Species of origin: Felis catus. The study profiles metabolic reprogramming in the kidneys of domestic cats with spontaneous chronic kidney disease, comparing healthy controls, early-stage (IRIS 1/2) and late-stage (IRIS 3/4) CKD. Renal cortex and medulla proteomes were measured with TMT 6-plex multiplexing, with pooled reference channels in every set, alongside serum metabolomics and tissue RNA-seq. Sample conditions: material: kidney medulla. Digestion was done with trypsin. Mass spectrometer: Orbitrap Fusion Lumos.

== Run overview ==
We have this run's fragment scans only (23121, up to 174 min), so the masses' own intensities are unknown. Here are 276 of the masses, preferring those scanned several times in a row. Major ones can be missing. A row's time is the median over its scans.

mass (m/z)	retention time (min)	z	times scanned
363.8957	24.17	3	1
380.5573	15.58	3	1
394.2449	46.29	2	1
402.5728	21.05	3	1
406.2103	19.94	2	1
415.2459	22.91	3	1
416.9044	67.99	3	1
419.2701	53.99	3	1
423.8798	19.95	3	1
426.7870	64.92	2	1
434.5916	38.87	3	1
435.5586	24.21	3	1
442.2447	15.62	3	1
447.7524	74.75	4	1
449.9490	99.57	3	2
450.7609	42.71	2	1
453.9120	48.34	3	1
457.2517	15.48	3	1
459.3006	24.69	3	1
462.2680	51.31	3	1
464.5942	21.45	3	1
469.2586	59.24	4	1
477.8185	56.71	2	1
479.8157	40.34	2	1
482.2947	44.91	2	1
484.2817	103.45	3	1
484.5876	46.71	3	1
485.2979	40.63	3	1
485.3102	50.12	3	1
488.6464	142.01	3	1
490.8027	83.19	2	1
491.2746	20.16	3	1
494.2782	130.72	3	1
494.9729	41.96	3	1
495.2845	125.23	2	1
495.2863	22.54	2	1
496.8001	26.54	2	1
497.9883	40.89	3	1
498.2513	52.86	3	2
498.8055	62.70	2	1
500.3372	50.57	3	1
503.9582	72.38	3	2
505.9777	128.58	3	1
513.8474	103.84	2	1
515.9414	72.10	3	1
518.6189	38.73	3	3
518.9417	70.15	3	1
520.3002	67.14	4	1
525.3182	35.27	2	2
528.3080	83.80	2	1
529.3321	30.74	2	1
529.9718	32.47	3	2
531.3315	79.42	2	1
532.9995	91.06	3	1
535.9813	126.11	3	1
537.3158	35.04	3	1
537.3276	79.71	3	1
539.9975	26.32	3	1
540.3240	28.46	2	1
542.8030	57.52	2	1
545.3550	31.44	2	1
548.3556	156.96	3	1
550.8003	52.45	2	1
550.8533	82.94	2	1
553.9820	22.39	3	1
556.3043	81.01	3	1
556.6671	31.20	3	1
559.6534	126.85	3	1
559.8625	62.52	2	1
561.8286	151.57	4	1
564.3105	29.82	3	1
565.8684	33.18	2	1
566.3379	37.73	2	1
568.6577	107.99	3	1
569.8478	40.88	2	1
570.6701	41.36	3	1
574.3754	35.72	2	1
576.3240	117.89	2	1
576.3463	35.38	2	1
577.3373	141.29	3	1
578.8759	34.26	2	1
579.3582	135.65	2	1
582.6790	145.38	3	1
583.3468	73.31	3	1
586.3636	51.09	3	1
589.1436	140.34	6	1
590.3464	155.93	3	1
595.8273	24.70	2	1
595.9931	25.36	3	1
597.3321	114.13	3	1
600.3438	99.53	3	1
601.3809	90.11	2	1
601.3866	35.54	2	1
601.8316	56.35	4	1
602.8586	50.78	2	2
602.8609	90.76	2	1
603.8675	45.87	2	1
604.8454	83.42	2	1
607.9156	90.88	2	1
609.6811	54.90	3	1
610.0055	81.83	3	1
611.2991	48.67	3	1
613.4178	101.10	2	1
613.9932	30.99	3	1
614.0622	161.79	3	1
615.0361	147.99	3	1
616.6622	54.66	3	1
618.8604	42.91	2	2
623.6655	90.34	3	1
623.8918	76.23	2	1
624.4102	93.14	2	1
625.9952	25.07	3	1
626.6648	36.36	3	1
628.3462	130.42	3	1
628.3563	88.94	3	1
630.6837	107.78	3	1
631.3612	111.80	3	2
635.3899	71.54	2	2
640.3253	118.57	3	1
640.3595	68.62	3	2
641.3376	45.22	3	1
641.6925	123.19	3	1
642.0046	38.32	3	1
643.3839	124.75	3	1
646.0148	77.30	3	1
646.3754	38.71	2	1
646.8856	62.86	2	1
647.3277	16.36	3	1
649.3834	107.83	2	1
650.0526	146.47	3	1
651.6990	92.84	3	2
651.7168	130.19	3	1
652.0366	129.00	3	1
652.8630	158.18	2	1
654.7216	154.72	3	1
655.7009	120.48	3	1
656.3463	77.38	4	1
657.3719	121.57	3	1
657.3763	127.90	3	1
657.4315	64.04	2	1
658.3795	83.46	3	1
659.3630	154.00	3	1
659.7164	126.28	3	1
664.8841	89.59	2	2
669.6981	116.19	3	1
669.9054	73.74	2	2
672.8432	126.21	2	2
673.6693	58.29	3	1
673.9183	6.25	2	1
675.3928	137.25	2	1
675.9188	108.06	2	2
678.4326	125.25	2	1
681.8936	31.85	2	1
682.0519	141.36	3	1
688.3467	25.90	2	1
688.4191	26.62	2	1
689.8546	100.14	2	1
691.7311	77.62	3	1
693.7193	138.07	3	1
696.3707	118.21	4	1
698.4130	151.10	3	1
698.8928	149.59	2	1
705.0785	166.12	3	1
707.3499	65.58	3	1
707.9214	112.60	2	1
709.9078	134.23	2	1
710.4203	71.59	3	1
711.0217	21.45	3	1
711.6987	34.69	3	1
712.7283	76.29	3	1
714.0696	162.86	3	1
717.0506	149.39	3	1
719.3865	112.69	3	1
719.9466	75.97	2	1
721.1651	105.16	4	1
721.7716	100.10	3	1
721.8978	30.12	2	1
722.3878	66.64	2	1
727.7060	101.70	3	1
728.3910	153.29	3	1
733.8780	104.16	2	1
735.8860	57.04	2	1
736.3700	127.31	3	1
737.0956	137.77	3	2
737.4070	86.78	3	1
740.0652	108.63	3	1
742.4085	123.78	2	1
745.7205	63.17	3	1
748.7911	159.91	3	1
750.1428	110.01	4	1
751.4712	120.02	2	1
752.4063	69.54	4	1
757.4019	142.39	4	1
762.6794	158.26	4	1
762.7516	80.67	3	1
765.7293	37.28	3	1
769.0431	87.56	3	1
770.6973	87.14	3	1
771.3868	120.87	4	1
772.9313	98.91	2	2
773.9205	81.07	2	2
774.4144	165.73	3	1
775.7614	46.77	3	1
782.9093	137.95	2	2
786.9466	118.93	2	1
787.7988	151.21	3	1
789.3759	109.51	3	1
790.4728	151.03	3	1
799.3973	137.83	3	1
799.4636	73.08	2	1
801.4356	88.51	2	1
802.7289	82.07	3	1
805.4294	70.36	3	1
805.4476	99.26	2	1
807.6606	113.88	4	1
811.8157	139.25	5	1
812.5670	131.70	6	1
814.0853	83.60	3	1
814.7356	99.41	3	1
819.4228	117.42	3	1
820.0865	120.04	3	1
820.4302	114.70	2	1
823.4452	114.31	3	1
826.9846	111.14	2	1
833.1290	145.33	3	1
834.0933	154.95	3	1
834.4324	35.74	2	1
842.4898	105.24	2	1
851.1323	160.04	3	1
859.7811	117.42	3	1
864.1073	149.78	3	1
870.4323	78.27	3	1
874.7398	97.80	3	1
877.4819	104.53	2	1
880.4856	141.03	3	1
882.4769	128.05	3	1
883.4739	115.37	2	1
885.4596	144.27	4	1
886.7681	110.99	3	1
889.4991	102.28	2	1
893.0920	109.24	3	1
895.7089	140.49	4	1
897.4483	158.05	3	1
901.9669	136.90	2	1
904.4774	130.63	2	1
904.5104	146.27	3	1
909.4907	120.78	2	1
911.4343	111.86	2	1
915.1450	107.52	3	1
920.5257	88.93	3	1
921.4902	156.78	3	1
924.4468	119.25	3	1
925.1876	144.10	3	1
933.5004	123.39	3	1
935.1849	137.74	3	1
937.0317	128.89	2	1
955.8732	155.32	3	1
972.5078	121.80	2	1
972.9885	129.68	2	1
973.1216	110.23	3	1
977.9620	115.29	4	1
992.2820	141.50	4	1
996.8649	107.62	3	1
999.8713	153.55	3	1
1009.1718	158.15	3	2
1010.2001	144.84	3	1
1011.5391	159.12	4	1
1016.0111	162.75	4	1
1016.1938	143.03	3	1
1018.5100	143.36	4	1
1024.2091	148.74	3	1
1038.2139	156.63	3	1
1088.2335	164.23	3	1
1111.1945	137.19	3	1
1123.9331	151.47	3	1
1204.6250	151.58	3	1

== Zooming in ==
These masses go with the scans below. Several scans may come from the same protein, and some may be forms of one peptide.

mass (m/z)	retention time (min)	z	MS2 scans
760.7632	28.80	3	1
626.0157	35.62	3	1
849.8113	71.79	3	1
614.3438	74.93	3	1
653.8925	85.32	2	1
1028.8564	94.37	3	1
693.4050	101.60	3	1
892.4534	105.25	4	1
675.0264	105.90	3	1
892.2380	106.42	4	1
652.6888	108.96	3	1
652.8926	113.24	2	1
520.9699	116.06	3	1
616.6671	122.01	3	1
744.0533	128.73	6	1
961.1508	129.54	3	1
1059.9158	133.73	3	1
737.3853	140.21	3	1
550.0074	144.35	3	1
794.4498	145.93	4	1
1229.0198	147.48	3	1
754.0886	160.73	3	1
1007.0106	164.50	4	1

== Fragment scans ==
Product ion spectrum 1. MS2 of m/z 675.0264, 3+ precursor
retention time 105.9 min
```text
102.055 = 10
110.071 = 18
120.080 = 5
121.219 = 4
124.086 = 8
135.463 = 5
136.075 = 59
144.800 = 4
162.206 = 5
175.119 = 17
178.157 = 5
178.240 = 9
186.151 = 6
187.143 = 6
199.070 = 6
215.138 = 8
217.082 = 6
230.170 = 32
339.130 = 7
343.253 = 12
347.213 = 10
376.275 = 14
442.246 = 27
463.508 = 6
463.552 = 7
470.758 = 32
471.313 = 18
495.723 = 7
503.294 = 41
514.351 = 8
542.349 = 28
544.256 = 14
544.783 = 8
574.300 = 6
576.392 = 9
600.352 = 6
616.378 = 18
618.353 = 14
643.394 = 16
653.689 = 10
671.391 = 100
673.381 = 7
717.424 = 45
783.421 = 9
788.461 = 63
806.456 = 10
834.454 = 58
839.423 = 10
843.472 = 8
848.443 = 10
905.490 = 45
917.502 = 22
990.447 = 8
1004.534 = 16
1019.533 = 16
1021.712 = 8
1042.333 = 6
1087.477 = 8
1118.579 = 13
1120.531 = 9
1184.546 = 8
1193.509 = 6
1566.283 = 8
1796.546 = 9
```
What each peak is:
102.055: imm E
136.075: imm Y
175.119: y1
187.143: TI-CO internal
199.070: SE-H2O internal
215.138: TI internal
217.082: SE internal
230.170: whole tag
343.253: b1
471.313: b2
503.294: y4
514.351: a3
542.349: b3
616.378: y5
643.394: a4
671.391: b4
717.424: y6
788.461: y7
806.456: a5
834.454: b5
905.490: b6
917.502: y8
1004.534: y9
1019.533: b7
1118.579: y10
Ranked matches: {"(tmt)-LQAEYANSEATISQLR": 0.99}
Protein: Early endosome antigen 1 (EEA1, A0ABI7XHW7)

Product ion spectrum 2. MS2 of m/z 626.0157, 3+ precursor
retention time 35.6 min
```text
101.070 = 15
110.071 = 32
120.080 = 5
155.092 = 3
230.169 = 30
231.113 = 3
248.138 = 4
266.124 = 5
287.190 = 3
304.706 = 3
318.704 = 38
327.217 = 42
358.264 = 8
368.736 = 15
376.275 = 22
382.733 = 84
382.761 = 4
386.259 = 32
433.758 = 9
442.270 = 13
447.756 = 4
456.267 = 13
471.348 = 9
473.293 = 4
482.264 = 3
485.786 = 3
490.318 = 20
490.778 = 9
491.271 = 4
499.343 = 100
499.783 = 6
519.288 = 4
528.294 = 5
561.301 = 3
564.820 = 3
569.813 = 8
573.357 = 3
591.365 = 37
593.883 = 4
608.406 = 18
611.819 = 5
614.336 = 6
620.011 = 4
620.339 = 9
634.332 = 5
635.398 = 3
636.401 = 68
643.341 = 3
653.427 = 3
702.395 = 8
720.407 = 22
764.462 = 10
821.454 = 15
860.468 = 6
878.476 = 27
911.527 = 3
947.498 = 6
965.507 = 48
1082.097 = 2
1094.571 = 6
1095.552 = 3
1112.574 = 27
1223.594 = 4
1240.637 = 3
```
What each peak is:
101.070: imm Q
110.071: imm H
120.080: imm F
230.169: whole tag
266.124: HQ internal
287.190: b1
318.704: b4 2+
358.264: a2
376.275: y1
382.733: b5 2+
386.259: b2
447.756: b6-NH3 2+
456.267: b6 2+
471.348: a3
473.293: y2-NH3
490.318: y2
490.778: b7-H2O 2+
491.271: b7-NH3 2+
499.343: b3
499.783: b7 2+
519.288: b8-H2O 2+
528.294: b8 2+
569.813: b9-H2O 2+
573.357: y3-H2O
591.365: y3
608.406: a4
611.819: y9-H2O 2+
620.011: prec-H2O 3+
620.339: prec-NH3 3+
634.332: b10-H2O 2+
636.401: b4
643.341: b10 2+
702.395: y4-H2O
720.407: y4
764.462: b5
821.454: y5
860.468: y6-H2O
878.476: y6
911.527: b6
947.498: y7-H2O
965.507: y7
1094.571: y8-H2O
1095.552: y8-NH3
1112.574: y8
1240.637: y9
Ranked matches: {"(tmt)-GVLHQFSGTETNK(tmt)": 0.99}
Protein: Adenylate kinase 4, mitochondrial (AK4, A0ABI7YM48)

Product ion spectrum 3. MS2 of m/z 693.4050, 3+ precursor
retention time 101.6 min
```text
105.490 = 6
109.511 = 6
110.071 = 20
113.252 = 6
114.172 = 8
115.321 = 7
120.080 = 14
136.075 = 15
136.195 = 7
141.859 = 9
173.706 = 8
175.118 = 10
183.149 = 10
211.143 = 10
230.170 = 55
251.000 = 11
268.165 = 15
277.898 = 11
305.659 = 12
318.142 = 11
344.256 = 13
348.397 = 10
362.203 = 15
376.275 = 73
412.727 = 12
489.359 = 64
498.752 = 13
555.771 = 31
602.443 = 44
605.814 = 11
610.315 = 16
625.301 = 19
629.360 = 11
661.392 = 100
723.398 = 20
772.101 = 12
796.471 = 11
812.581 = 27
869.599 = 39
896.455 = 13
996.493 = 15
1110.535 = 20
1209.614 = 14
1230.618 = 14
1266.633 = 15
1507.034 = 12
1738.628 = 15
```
What each peak is:
110.071: imm H
183.149: PL-CO internal
211.143: PL internal
230.170: whole tag
268.165: GPL internal
305.659: b3 2+
362.203: b4 2+
376.275: y1
412.727: b5 2+
489.359: y2
498.752: b7 2+
555.771: b8 2+
602.443: y3
610.315: b3
625.301: b10-NH3 2+
723.398: b4
812.581: y5
869.599: y6
996.493: b7
1110.535: b8
1209.614: b9
1266.633: b10
Ranked matches: {"(tmt)-HNELTGDNVGPLILK(tmt)": 0.99}
Protein: CDGSH iron-sulfur domain-containing protein 2 (A0ABI8A1S3)

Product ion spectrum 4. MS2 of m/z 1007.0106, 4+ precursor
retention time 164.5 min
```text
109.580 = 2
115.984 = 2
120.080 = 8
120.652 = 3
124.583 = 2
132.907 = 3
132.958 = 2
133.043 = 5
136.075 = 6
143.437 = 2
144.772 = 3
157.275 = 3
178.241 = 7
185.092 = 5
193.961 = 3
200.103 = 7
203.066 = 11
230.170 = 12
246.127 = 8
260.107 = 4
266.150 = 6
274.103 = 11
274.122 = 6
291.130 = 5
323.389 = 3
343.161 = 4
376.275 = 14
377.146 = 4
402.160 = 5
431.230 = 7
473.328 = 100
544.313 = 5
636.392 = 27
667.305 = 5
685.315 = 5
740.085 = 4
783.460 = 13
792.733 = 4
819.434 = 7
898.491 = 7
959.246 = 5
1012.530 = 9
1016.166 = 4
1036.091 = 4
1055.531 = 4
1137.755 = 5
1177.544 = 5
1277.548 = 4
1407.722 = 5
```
What each peak is:
120.080: imm F
133.043: imm C(cam)
136.075: imm Y
185.092: PS internal
200.103: AQ internal
203.066: b2
230.170: whole tag
246.127: C(cam)I-CO internal
260.107: VC(cam) internal
274.103: b3
274.122: C(cam)I internal
343.161: LND internal
376.275: y1
377.146: NDF internal
402.160: b4
431.230: PSVF internal
473.328: y2
544.313: PSVFL internal
636.392: y3
667.305: b7-H2O
685.315: b7
783.460: y4
898.491: y5
1012.530: y6
Ranked matches: {"SDAQPSVFLFQPSLDELHTGSASIVC(cam)ILNDFYPK(tmt)": 0.90}
Protein: Ig kappa chain (A0A291NH05)

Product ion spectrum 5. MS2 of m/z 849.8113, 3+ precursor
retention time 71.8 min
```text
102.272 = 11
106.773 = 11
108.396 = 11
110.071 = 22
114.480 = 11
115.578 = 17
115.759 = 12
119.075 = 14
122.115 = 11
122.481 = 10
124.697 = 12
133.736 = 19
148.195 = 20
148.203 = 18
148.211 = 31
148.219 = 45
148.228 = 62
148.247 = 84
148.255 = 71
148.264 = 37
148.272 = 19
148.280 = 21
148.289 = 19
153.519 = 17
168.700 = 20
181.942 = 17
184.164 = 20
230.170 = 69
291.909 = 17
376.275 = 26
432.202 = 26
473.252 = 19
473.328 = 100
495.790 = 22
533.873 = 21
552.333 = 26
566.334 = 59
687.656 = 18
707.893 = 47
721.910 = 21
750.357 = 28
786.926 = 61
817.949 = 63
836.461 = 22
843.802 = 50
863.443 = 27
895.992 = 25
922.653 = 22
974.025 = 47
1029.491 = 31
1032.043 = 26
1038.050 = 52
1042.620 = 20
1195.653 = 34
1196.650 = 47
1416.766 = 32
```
What each peak is:
230.170: whole tag
376.275: y1
473.328: y2
566.334: b6 2+
707.893: b9 2+
786.926: b11 2+
836.461: b12 2+
843.802: prec-H2O 3+
974.025: b14 2+
1032.043: y14 2+
1038.050: b15 2+
1416.766: y11
Ranked matches: {"(tmt)-GVVEC(cam)K(tmt)PGEASVFQQPK(tmt)": 0.99}
Protein: Exocyst complex component 2 (EXOC2, A0ABI8A8Z5)

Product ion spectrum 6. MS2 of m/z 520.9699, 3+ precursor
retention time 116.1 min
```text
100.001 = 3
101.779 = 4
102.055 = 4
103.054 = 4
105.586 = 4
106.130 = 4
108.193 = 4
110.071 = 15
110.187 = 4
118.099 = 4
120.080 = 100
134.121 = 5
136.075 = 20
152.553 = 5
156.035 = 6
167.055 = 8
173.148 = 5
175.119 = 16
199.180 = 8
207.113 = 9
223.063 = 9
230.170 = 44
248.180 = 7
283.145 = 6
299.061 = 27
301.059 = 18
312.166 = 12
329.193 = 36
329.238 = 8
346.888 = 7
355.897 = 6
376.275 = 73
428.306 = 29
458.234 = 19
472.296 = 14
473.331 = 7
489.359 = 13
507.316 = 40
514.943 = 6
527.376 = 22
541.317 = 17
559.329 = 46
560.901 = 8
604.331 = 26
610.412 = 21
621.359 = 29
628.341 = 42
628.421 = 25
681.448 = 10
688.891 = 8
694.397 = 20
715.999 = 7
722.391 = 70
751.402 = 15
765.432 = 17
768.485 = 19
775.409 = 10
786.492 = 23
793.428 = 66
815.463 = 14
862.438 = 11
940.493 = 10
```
What each peak is:
102.055: imm E
120.080: imm F
175.119: y1
230.170: whole tag
312.166: y3-NH3
329.193: y3
329.238: b1
428.306: b2
458.234: y4
527.376: b3
610.412: b4-H2O
628.341: y6
628.421: b4
681.448: b5-H2O
768.485: b6-H2O
775.409: y7
786.492: b6
862.438: y8
Ranked matches: {"(tmt)-VVVTASFGIEPGR": 0.99}
Protein: Acyl-CoA synthetase short-chain family member 3, mitochondrial (ACSS3, A0ABI7XHX6)

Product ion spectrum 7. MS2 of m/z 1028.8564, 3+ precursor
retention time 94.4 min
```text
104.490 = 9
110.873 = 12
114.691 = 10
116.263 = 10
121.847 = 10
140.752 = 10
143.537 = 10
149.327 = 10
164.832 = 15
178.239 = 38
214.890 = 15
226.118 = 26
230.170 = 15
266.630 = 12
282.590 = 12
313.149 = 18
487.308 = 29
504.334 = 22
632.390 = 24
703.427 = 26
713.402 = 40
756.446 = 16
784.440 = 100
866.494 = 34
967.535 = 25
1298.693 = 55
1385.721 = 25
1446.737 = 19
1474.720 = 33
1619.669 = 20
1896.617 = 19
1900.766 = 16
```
What each peak is:
226.118: PQ internal
230.170: whole tag
313.149: SPQ internal
487.308: b3
504.334: y2
632.390: y3
703.427: y4
713.402: b5
756.446: a6
784.440: b6
866.494: y5
967.535: y6
1298.693: y9
1385.721: y10
1474.720: b14
Ranked matches: {"(tmt)-LGSPEAPSSSSTGSPQSPSFTYAQQK(tmt)": 0.90}
Protein: Zyxin (ZYX, A0ABI7YCF8)

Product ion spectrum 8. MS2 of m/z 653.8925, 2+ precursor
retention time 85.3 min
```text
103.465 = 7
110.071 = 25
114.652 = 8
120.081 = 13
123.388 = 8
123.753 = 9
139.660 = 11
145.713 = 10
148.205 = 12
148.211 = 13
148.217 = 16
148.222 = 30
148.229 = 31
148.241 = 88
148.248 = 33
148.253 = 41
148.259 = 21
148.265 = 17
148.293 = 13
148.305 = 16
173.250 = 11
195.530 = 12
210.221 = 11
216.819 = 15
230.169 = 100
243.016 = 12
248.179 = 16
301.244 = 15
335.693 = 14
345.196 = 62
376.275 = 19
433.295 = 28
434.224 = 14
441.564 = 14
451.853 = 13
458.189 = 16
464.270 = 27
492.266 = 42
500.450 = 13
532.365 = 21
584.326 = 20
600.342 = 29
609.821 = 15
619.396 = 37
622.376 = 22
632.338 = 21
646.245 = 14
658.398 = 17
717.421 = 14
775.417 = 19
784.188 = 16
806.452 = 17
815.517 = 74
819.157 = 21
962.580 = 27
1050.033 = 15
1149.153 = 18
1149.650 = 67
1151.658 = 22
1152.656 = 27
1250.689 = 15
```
What each peak is:
120.081: imm F
230.169: whole tag
345.196: b1
376.275: y1
433.295: y2
464.270: a2
492.266: b2
532.365: y3
619.396: y4
775.417: b5
815.517: y6
962.580: y7
Ranked matches: {"(tmt)-DFPVSVGK(tmt)": 0.99}
Protein: Sushi domain-containing protein (A0ABI7ZLC8)

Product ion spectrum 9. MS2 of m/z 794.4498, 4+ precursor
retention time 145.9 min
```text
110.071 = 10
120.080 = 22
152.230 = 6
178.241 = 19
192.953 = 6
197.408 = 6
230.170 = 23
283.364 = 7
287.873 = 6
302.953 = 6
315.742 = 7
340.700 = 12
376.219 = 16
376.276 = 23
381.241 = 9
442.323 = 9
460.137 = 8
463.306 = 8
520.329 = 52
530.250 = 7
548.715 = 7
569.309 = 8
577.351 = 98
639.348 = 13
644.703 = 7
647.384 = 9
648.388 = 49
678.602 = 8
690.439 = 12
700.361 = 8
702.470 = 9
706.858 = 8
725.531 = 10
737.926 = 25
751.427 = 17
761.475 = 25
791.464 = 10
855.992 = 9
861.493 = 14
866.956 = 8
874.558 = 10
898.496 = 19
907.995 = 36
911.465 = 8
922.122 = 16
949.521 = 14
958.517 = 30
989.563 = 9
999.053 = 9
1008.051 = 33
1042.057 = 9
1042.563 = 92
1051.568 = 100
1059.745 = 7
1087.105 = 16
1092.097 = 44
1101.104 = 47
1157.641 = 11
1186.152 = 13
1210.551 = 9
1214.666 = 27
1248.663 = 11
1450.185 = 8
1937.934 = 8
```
What each peak is:
120.080: imm F
230.170: whole tag
376.276: y1
442.323: b2
463.306: y2
520.329: y3
577.351: y4
648.388: y5
690.439: b4
737.926: b11 2+
761.475: b5
861.493: y8
874.558: b6
907.995: b14 2+
949.521: y26 3+
958.517: b15 2+
999.053: b16-H2O 2+
1008.051: b16 2+
1042.563: b17-H2O 2+
1051.568: b17 2+
1092.097: b18-H2O 2+
1101.104: b18 2+
1157.641: b19 2+
1186.152: b20 2+
1214.666: b21 2+
Ranked matches: {"(tmt)-VLTFALSEEVRPQDTVSVIGGVAGGSK(tmt)": 0.99}
Protein: Aminopeptidase (NPEPPS, A0ABI7XWW4)

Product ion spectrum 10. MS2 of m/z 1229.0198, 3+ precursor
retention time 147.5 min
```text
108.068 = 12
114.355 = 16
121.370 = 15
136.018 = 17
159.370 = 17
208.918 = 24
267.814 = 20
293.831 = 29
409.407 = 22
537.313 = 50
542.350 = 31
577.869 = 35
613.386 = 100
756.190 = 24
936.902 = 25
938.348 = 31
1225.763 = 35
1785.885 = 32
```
What each peak is:
537.313: y5
542.350: b7 2+
577.869: b8 2+
613.386: b9 2+
1225.763: b9
Ranked matches: {"(tmt)-K(tmt)PAAGLSAAPVPTAPAAGAPLLDFGSDFVPPAPR": 0.60}
Protein: Reticulon (RTN4, A0ABI7VQU4), if the peptide is right

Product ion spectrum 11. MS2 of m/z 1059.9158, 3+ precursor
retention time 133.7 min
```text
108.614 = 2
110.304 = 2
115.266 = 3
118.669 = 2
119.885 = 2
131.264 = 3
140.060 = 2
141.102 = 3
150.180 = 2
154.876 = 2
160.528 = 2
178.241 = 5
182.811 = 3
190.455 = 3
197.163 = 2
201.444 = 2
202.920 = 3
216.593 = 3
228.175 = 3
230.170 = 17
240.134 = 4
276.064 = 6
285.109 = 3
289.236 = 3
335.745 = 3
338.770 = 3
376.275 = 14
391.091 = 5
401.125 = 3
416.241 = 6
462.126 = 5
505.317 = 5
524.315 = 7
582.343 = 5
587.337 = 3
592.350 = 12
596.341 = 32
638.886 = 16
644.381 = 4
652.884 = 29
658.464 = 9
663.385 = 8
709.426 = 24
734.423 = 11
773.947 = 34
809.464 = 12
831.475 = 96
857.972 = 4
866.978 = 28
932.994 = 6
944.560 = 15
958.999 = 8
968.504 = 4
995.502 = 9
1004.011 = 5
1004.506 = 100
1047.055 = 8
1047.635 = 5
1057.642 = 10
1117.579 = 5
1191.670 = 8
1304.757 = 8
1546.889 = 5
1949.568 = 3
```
What each peak is:
230.170: whole tag
240.134: PAA internal
276.064: DC(cam) internal
376.275: y1
391.091: DC(cam)D internal
416.241: y6 2+
462.126: ADC(cam)D internal
505.317: y2
524.315: b5 2+
587.337: b7-H2O 2+
592.350: y3
596.341: b7 2+
652.884: b8 2+
658.464: b2
663.385: y4
709.426: b9 2+
734.423: y5
773.947: b10 2+
809.464: b11 2+
831.475: y6
857.972: b12-H2O 2+
866.978: b12 2+
944.560: y7
995.502: b14-H2O 2+
1004.506: b14 2+
1057.642: y8
1191.670: b7
1304.757: b8
1546.889: b10
Ranked matches: {"(tmt)-AK(tmt)PYEGSILEADC(cam)DILIPAASEK(tmt)": 0.99}
Protein: Glutamate dehydrogenase 1, mitochondrial (GLUD1, A0ABI7WMV6)

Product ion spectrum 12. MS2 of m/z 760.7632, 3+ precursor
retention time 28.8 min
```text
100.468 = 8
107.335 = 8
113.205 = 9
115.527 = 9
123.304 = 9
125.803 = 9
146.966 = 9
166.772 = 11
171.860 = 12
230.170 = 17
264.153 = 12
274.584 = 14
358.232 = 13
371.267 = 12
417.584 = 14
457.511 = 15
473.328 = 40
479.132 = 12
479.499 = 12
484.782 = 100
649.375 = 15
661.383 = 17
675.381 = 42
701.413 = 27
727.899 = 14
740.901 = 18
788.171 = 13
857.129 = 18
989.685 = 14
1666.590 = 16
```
What each peak is:
230.170: whole tag
473.328: y2
484.782: b4 2+
675.381: b8 2+
701.413: y4
740.901: b9 2+
Ranked matches: {"(tmt)-K(tmt)EHDPVGQMVNNPK(tmt)": 0.90}
Protein: Exportin-2 (CSE1L, A0ABI7ZRW1)

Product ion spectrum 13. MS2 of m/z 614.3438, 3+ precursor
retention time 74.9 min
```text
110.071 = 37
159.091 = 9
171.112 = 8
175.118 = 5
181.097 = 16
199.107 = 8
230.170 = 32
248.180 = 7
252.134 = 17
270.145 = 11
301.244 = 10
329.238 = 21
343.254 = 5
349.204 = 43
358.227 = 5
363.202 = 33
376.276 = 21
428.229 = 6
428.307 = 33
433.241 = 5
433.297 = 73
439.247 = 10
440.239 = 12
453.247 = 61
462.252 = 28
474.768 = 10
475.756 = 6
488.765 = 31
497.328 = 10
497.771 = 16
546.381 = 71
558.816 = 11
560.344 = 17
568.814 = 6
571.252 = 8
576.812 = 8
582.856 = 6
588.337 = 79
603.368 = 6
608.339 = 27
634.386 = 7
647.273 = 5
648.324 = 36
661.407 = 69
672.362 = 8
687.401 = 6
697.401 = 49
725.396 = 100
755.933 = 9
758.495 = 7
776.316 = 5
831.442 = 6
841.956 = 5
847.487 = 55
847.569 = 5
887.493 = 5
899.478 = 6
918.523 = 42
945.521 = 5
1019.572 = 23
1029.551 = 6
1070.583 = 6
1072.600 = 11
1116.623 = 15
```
What each peak is:
110.071: imm H
159.091: imm W
171.112: LG internal
181.097: PT-H2O internal
199.107: PT internal
230.170: whole tag
252.134: PTA-H2O internal
270.145: PTA internal
301.244: a1
329.238: b1
363.202: b4 2+
376.276: y1
428.307: b2
433.297: y2
453.247: b6-H2O 2+
462.252: b6 2+
488.765: b7-H2O 2+
497.771: b7 2+
546.381: y3
558.816: y8 2+
560.344: a3
571.252: PTAWD internal
588.337: b3
608.339: prec-H2O 3+
648.324: b9 2+
661.407: y4
697.401: a4
725.396: b4
847.487: y5
918.523: y6
1019.572: y7
1116.623: y8
Ranked matches: {"(tmt)-VVC(cam)HPTAWDLGK(tmt)": 0.99}
Protein: Angiotensin-converting enzyme 2 (ACE2, Q56H28)

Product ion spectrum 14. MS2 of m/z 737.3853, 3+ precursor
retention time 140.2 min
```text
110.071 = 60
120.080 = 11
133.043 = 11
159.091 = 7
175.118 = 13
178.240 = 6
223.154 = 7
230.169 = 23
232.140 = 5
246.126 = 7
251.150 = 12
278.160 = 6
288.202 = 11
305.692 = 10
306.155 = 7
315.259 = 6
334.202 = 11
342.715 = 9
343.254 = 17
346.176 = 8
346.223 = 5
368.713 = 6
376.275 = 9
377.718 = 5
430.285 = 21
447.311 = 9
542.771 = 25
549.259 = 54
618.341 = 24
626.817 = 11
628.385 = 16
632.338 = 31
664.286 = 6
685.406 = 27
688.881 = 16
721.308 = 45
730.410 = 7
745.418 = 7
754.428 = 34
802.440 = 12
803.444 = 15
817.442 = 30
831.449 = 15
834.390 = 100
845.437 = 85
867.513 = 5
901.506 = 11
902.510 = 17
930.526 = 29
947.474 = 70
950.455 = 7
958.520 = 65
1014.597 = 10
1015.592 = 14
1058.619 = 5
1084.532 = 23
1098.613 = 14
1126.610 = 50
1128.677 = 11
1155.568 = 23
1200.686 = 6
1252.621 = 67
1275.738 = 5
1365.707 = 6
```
What each peak is:
110.071: imm H
133.043: imm C(cam)
159.091: imm W
175.118: y1
223.154: HL-CO internal
230.169: whole tag
232.140: y2
251.150: HL internal
306.155: PAH internal
315.259: a1
343.254: b1
430.285: b2
542.771: y9 2+
549.259: y4
626.817: y11 2+
628.385: b4
632.338: b10 2+
664.286: y5
685.406: b5
688.881: b11 2+
721.308: y6
745.418: b12 2+
817.442: a6
831.449: b14 2+
834.390: y7
845.437: b6
930.526: a7
947.474: y8
958.520: b7
1084.532: y9
1098.613: a9
1126.610: b9
1155.568: y10
1252.621: y11
1365.707: y12
Ranked matches: {"(tmt)-ISPTGC(cam)LPAHLLGDMWGR": 0.99}
Protein: Angiotensin-converting enzyme 2 (ACE2, Q56H28)

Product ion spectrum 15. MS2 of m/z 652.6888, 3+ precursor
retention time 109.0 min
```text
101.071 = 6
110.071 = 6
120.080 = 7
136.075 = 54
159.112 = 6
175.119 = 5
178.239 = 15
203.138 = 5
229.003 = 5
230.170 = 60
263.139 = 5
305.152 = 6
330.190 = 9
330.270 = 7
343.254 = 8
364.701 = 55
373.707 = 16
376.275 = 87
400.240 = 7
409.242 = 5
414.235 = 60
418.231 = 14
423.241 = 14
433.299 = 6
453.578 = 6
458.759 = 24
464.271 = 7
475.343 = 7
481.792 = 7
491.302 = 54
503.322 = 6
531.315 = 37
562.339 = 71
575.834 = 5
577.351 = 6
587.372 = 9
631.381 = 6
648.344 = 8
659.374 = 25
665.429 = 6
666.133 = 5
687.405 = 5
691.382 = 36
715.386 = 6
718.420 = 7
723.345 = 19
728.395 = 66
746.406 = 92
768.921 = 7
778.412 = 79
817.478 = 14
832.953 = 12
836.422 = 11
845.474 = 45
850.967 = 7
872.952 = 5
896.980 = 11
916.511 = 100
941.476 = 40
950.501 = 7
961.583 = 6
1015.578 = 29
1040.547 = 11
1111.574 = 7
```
What each peak is:
101.071: imm Q
136.075: imm Y
230.170: whole tag
263.139: VY internal
376.275: y1
418.231: b2
491.302: y2
503.322: a3
531.315: b3
562.339: y3
631.381: a4
659.374: b4
691.382: y4
728.395: b5-H2O
746.406: b5
778.412: y5
817.478: a6
845.474: b6
916.511: b7
941.476: y6
1015.578: b8
1040.547: y7
1111.574: y8
Ranked matches: {"(tmt)-MGIQSVAVYSEADK(tmt)": 0.99}
Protein: Methylcrotonoyl-CoA carboxylase 1 (MCCC1, A0ABI7YYC7)

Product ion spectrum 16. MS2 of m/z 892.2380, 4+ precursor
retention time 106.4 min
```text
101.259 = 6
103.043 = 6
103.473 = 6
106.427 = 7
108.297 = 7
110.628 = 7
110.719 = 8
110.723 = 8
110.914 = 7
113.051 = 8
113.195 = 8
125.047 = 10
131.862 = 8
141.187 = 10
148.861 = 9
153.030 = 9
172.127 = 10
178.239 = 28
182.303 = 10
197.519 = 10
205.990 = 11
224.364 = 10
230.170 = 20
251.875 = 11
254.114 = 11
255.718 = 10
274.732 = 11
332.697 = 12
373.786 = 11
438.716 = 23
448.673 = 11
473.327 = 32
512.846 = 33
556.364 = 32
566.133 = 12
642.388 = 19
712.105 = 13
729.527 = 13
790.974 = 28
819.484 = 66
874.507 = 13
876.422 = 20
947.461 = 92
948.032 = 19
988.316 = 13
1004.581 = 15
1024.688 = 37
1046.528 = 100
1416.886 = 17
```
What each peak is:
230.170: whole tag
473.327: y2
512.846: y5 2+
556.364: y6 2+
642.388: y8 2+
790.974: y11 2+
819.484: y12 2+
874.507: y13-H2O 2+
876.422: b8
947.461: b9
948.032: y14 2+
1004.581: y15 2+
1024.688: y5
1046.528: b10
Ranked matches: {"(tmt)-AESSTGGGAVPSSAGILEQGPSLGDSPPK(tmt)PK(tmt)": 0.90}
Protein: Rho GTPase activating protein 17 (ARHGAP17, A0ABI7YBR3)

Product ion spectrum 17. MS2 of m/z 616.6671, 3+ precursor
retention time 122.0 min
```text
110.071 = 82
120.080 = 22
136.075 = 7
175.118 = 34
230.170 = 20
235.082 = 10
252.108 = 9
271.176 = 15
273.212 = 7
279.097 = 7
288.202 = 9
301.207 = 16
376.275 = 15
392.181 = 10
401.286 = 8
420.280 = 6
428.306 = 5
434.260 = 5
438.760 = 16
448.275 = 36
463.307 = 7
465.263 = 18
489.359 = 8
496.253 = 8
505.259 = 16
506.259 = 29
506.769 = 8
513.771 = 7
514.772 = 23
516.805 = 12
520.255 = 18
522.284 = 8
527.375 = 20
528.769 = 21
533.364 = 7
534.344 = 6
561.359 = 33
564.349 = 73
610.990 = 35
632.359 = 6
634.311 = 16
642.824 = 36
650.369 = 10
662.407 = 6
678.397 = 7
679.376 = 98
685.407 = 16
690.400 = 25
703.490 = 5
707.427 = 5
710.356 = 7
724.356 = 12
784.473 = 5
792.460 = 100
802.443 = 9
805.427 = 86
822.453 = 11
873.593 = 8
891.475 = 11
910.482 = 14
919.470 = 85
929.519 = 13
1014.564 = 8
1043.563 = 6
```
What each peak is:
110.071: imm H
120.080: imm F
136.075: imm Y
175.118: y1
230.170: whole tag
252.108: NH internal
271.176: y2-NH3
273.212: a1
279.097: DY internal
288.202: y2
301.207: b1
392.181: LDY internal
401.286: y3
420.280: a2
448.275: b2
465.263: y7 2+
513.771: y8-NH3 2+
520.255: b7-NH3 2+
522.284: y8 2+
528.769: b7 2+
533.364: a3
561.359: b3
564.349: y4
610.990: prec-NH3 3+
634.311: b9-NH3 2+
642.824: b9 2+
662.407: a4
679.376: y5
690.400: b4
724.356: b10 2+
792.460: y6
805.427: b5
891.475: a6
919.470: b6
929.519: y7
1043.563: y8
Ranked matches: {"(tmt)-AFLEDNHLDYIIR": 0.99}
Protein: Serine/threonine-protein phosphatase (PPP5C, A0ABI8A694)

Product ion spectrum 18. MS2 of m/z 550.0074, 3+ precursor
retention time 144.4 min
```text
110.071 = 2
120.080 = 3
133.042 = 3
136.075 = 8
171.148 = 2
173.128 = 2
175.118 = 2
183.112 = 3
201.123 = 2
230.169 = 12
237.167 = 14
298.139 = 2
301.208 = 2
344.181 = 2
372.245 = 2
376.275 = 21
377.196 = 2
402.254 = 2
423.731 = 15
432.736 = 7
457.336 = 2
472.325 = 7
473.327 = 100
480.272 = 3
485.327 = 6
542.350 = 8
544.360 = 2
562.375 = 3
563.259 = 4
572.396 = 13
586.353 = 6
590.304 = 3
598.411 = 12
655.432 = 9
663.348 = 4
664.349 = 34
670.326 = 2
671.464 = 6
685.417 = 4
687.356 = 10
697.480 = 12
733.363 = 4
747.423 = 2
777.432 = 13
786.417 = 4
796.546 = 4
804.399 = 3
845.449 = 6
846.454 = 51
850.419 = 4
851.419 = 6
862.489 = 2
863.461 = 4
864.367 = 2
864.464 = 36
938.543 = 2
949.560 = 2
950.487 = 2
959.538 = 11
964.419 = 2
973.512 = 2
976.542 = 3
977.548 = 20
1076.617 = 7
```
What each peak is:
120.080: imm F
173.128: IS-CO internal
183.112: IS-H2O internal
201.123: IS internal
230.169: whole tag
237.167: y2 2+
301.208: b1
376.275: y1
402.254: b2
473.327: y2
572.396: y3
664.349: b4
671.464: y4
777.432: b5
846.454: b6-H2O
864.464: b6
959.538: b7-H2O
977.548: b7
1076.617: b8
Ranked matches: {"(tmt)-ATFDISLVVPK(tmt)": 0.99}
Protein: Aminopeptidase (NPEPPS, A0ABI7XWW4)

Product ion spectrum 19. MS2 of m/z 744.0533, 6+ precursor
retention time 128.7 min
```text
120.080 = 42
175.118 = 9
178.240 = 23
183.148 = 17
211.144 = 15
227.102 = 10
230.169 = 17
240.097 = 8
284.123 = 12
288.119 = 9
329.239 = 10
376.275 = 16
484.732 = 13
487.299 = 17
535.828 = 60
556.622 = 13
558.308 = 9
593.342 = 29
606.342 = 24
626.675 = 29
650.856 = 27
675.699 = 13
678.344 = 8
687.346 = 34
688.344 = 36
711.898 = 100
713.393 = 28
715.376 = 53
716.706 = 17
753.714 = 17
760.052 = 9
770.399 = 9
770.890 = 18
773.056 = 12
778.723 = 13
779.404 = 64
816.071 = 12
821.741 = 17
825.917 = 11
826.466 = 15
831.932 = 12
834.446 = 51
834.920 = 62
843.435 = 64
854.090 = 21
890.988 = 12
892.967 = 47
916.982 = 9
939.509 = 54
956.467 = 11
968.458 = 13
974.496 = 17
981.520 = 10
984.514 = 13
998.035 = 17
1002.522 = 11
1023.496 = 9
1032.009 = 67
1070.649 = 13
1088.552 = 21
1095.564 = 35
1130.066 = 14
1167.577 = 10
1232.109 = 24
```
What each peak is:
120.080: imm F
175.118: y1
183.148: PL-CO internal
211.144: PL internal
227.102: EP internal
230.169: whole tag
284.123: GEP internal
288.119: TGE internal
329.239: b1
487.299: y5
535.828: y8 2+
593.342: y9 2+
606.342: b3
650.856: y10 2+
688.344: b16 3+
713.393: y7
715.376: y11 2+
770.399: y12-H2O 2+
770.890: y12-NH3 2+
778.723: b19 3+
779.404: y12 2+
821.741: b20 3+
831.932: b12 2+
834.446: b5
834.920: y13-NH3 2+
843.435: y13 2+
854.090: b21 3+
892.967: y14 2+
916.982: b14 2+
974.496: b15 2+
981.520: b6
998.035: y16 2+
1023.496: b16-NH3 2+
1032.009: b16 2+
1070.649: y8
1088.552: b17 2+
1095.564: b7
1130.066: b18-H2O 2+
1167.577: b19 2+
1232.109: b20 2+
Ranked matches: {"(tmt)-VYNLDFNPPHVHGIDDITGEPLVQQEDDK(tmt)PEAVAAR via the M+2 peak": 0.99}
Protein: Adenylate kinase 4, mitochondrial (AK4, A0ABI7YM48)

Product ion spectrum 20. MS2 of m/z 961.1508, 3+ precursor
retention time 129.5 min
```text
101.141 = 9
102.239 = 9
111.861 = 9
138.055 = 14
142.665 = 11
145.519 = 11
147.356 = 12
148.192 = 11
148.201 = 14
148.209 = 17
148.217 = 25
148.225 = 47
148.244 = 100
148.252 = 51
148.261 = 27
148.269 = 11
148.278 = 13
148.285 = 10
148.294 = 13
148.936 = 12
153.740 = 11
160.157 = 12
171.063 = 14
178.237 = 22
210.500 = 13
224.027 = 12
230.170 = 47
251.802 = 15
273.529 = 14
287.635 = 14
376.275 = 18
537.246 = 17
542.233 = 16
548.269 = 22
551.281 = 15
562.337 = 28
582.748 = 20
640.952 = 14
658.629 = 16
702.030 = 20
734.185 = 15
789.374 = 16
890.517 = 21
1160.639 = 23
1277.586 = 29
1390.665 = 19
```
What each peak is:
230.170: whole tag
376.275: y1
548.269: b3
562.337: y3
789.374: b6
890.517: y6
1160.639: y9
1277.586: b10
1390.665: b11
Ranked matches: {"(tmt)-SC(cam)APSGSQC(cam)LISGWGNVQSLGEK(tmt) via the M+1 peak": 0.90}
Protein: trypsin (LOC101085453, A0ABI7Z157)

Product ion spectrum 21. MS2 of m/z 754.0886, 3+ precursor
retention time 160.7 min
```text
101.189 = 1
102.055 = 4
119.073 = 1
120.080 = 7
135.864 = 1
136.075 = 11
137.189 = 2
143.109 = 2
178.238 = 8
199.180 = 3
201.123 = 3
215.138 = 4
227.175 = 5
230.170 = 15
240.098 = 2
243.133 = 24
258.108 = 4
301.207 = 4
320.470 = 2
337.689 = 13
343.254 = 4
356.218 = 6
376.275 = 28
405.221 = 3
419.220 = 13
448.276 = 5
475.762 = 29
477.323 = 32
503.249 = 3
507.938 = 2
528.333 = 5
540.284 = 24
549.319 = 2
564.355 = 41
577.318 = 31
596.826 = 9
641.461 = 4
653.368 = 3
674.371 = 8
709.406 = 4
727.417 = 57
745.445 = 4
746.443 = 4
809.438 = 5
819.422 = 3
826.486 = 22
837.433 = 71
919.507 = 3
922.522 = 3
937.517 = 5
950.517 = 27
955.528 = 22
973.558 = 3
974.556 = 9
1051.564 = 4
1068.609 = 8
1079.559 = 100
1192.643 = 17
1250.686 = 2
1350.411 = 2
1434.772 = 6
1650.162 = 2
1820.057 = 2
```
What each peak is:
102.055: imm E
120.080: imm F
136.075: imm Y
199.180: IL-CO internal
215.138: LE-CO internal
227.175: IL internal
230.170: whole tag
243.133: LE internal
301.207: b1
356.218: LEI internal
376.275: y1
448.276: b2
477.323: y2
503.249: EPYL internal
549.319: a3
564.355: y3
577.318: b3
674.371: b4
709.406: y4-H2O
727.417: y4
809.438: a5
819.422: b5-H2O
826.486: y5
837.433: b5
922.522: a6
937.517: y6-H2O
950.517: b6
955.528: y6
1051.564: a7
1068.609: y7
1079.559: b7
1192.643: b8
1434.772: b10
Ranked matches: {"(tmt)-AFEPYLEILEVYSTK(tmt)": 0.99}
Protein: sphinganine-1-phosphate aldolase (SGPL1, A0ABI7XME8)

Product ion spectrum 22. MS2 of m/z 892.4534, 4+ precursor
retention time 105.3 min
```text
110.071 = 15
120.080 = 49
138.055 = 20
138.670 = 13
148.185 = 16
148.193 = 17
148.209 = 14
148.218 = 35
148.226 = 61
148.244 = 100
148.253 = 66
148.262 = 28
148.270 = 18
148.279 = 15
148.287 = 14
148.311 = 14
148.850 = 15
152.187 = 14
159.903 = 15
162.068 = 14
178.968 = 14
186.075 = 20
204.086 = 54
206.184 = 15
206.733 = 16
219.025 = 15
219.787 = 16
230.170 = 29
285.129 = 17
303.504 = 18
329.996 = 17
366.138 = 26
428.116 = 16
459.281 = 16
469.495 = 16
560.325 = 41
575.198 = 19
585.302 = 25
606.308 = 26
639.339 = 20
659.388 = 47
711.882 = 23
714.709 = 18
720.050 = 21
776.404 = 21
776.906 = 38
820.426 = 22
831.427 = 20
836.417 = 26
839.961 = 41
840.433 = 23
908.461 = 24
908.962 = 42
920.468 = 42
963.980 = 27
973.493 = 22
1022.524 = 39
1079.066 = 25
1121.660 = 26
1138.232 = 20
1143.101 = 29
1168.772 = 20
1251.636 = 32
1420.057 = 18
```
What each peak is:
110.071: imm H
120.080: imm F
230.170: whole tag
459.281: b2
560.325: b3
606.308: y13 3+
659.388: b4
831.427: y12-H2O 2+
840.433: y12 2+
908.962: y13 2+
920.468: b6
963.980: y14-H2O 2+
1022.524: y15 2+
1079.066: y16 2+
1143.101: y18 2+
Ranked matches: {"(tmt)-TQTVC(cam)TFTNGALVQHQ(deam)EWDGK(tmt)ESTITR": 0.30}
Protein: Fatty acid binding protein 5 (A0ABI7W789), if the peptide is right

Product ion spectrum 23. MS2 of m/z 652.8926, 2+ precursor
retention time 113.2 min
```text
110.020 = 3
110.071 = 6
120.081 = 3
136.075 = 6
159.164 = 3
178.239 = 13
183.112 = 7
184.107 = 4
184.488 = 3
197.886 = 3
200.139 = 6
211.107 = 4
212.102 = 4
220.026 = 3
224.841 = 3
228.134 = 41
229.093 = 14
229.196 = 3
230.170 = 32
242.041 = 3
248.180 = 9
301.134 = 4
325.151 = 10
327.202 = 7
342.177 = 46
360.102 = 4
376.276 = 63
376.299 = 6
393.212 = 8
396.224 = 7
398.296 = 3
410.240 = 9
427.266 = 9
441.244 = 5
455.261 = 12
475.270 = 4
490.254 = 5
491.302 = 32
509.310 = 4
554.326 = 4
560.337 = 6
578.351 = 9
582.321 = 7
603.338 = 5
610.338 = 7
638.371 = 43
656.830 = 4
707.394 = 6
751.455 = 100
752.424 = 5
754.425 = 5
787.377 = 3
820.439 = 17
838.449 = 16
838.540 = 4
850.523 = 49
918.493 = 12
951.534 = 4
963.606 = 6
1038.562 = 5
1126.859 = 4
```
What each peak is:
120.081: imm F
200.139: a2
211.107: b2-NH3
228.134: b2
229.093: NN internal
230.170: whole tag
325.151: b3-NH3
327.202: NLV internal
342.177: b3
376.276: y1
427.266: a4
441.244: NNLV internal
455.261: b4
491.302: y2
554.326: b5
638.371: y3
751.455: y4
850.523: y5
963.606: y6
Ranked matches: {"LNNLVLFDK(tmt)": 0.99}
Protein: 40S ribosomal protein S25 (HMGN2, A0ABI7Y4A6)

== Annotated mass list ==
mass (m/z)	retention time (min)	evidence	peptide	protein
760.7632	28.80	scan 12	(tmt)-K(tmt)EHDPVGQMVNNPK(tmt)	CSE1L
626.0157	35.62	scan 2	(tmt)-GVLHQFSGTETNK(tmt)	AK4
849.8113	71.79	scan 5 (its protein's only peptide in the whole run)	(tmt)-GVVEC(cam)K(tmt)PGEASVFQQPK(tmt)	EXOC2 (rests on one peptide)
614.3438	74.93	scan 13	(tmt)-VVC(cam)HPTAWDLGK(tmt)	ACE2
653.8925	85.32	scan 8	(tmt)-DFPVSVGK(tmt)	Sushi domain-containing protein (A0ABI7ZLC8)
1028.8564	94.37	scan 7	(tmt)-LGSPEAPSSSSTGSPQSPSFTYAQQK(tmt)	ZYX
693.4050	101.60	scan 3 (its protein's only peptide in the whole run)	(tmt)-HNELTGDNVGPLILK(tmt)	CDGSH iron-sulfur domain-containing protein 2 (A0ABI8A1S3) (rests on one peptide)
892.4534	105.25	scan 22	(tmt)-TQTVC(cam)TFTNGALVQHQ(deam)EWDGK(tmt)ESTITR (only a guess)	Fatty acid binding protein 5 (A0ABI7W789), if the peptide is right
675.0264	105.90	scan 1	(tmt)-LQAEYANSEATISQLR	EEA1
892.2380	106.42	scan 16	(tmt)-AESSTGGGAVPSSAGILEQGPSLGDSPPK(tmt)PK(tmt)	ARHGAP17
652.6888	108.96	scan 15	(tmt)-MGIQSVAVYSEADK(tmt)	MCCC1
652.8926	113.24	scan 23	LNNLVLFDK(tmt)	HMGN2
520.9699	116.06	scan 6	(tmt)-VVVTASFGIEPGR	ACSS3
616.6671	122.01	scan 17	(tmt)-AFLEDNHLDYIIR	PPP5C
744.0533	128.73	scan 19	(tmt)-VYNLDFNPPHVHGIDDITGEPLVQQEDDK(tmt)PEAVAAR via the M+2 peak	AK4
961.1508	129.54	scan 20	(tmt)-SC(cam)APSGSQC(cam)LISGWGNVQSLGEK(tmt) via the M+1 peak	trypsin (A0ABI7Z157)
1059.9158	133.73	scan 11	(tmt)-AK(tmt)PYEGSILEADC(cam)DILIPAASEK(tmt)	GLUD1
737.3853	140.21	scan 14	(tmt)-ISPTGC(cam)LPAHLLGDMWGR	ACE2
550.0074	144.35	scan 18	(tmt)-ATFDISLVVPK(tmt)	NPEPPS
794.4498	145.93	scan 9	(tmt)-VLTFALSEEVRPQDTVSVIGGVAGGSK(tmt)	NPEPPS
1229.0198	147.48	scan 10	(tmt)-K(tmt)PAAGLSAAPVPTAPAAGAPLLDFGSDFVPPAPR (uncertain)	RTN4, if the peptide is right
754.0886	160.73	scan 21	(tmt)-AFEPYLEILEVYSTK(tmt)	SGPL1
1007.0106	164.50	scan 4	SDAQPSVFLFQPSLDELHTGSASIVC(cam)ILNDFYPK(tmt)	Ig kappa chain (A0A291NH05)

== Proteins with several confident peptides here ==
- Scans 2 and 19: 2 peptides of Adenylate kinase 4, mitochondrial (AK4, A0ABI7YM48). These scans cover residues 135-170 and 189-201 of its 223 residues.
- Scans 9 and 18: 2 peptides of Aminopeptidase (NPEPPS, A0ABI7XWW4). These scans cover residues 198-208 and 795-821 of its 919 residues.
- Scans 13 and 14: 2 peptides of Angiotensin-converting enzyme 2 (ACE2, Q56H28). These scans cover residues 256-273 and 342-353 of its 805 residues.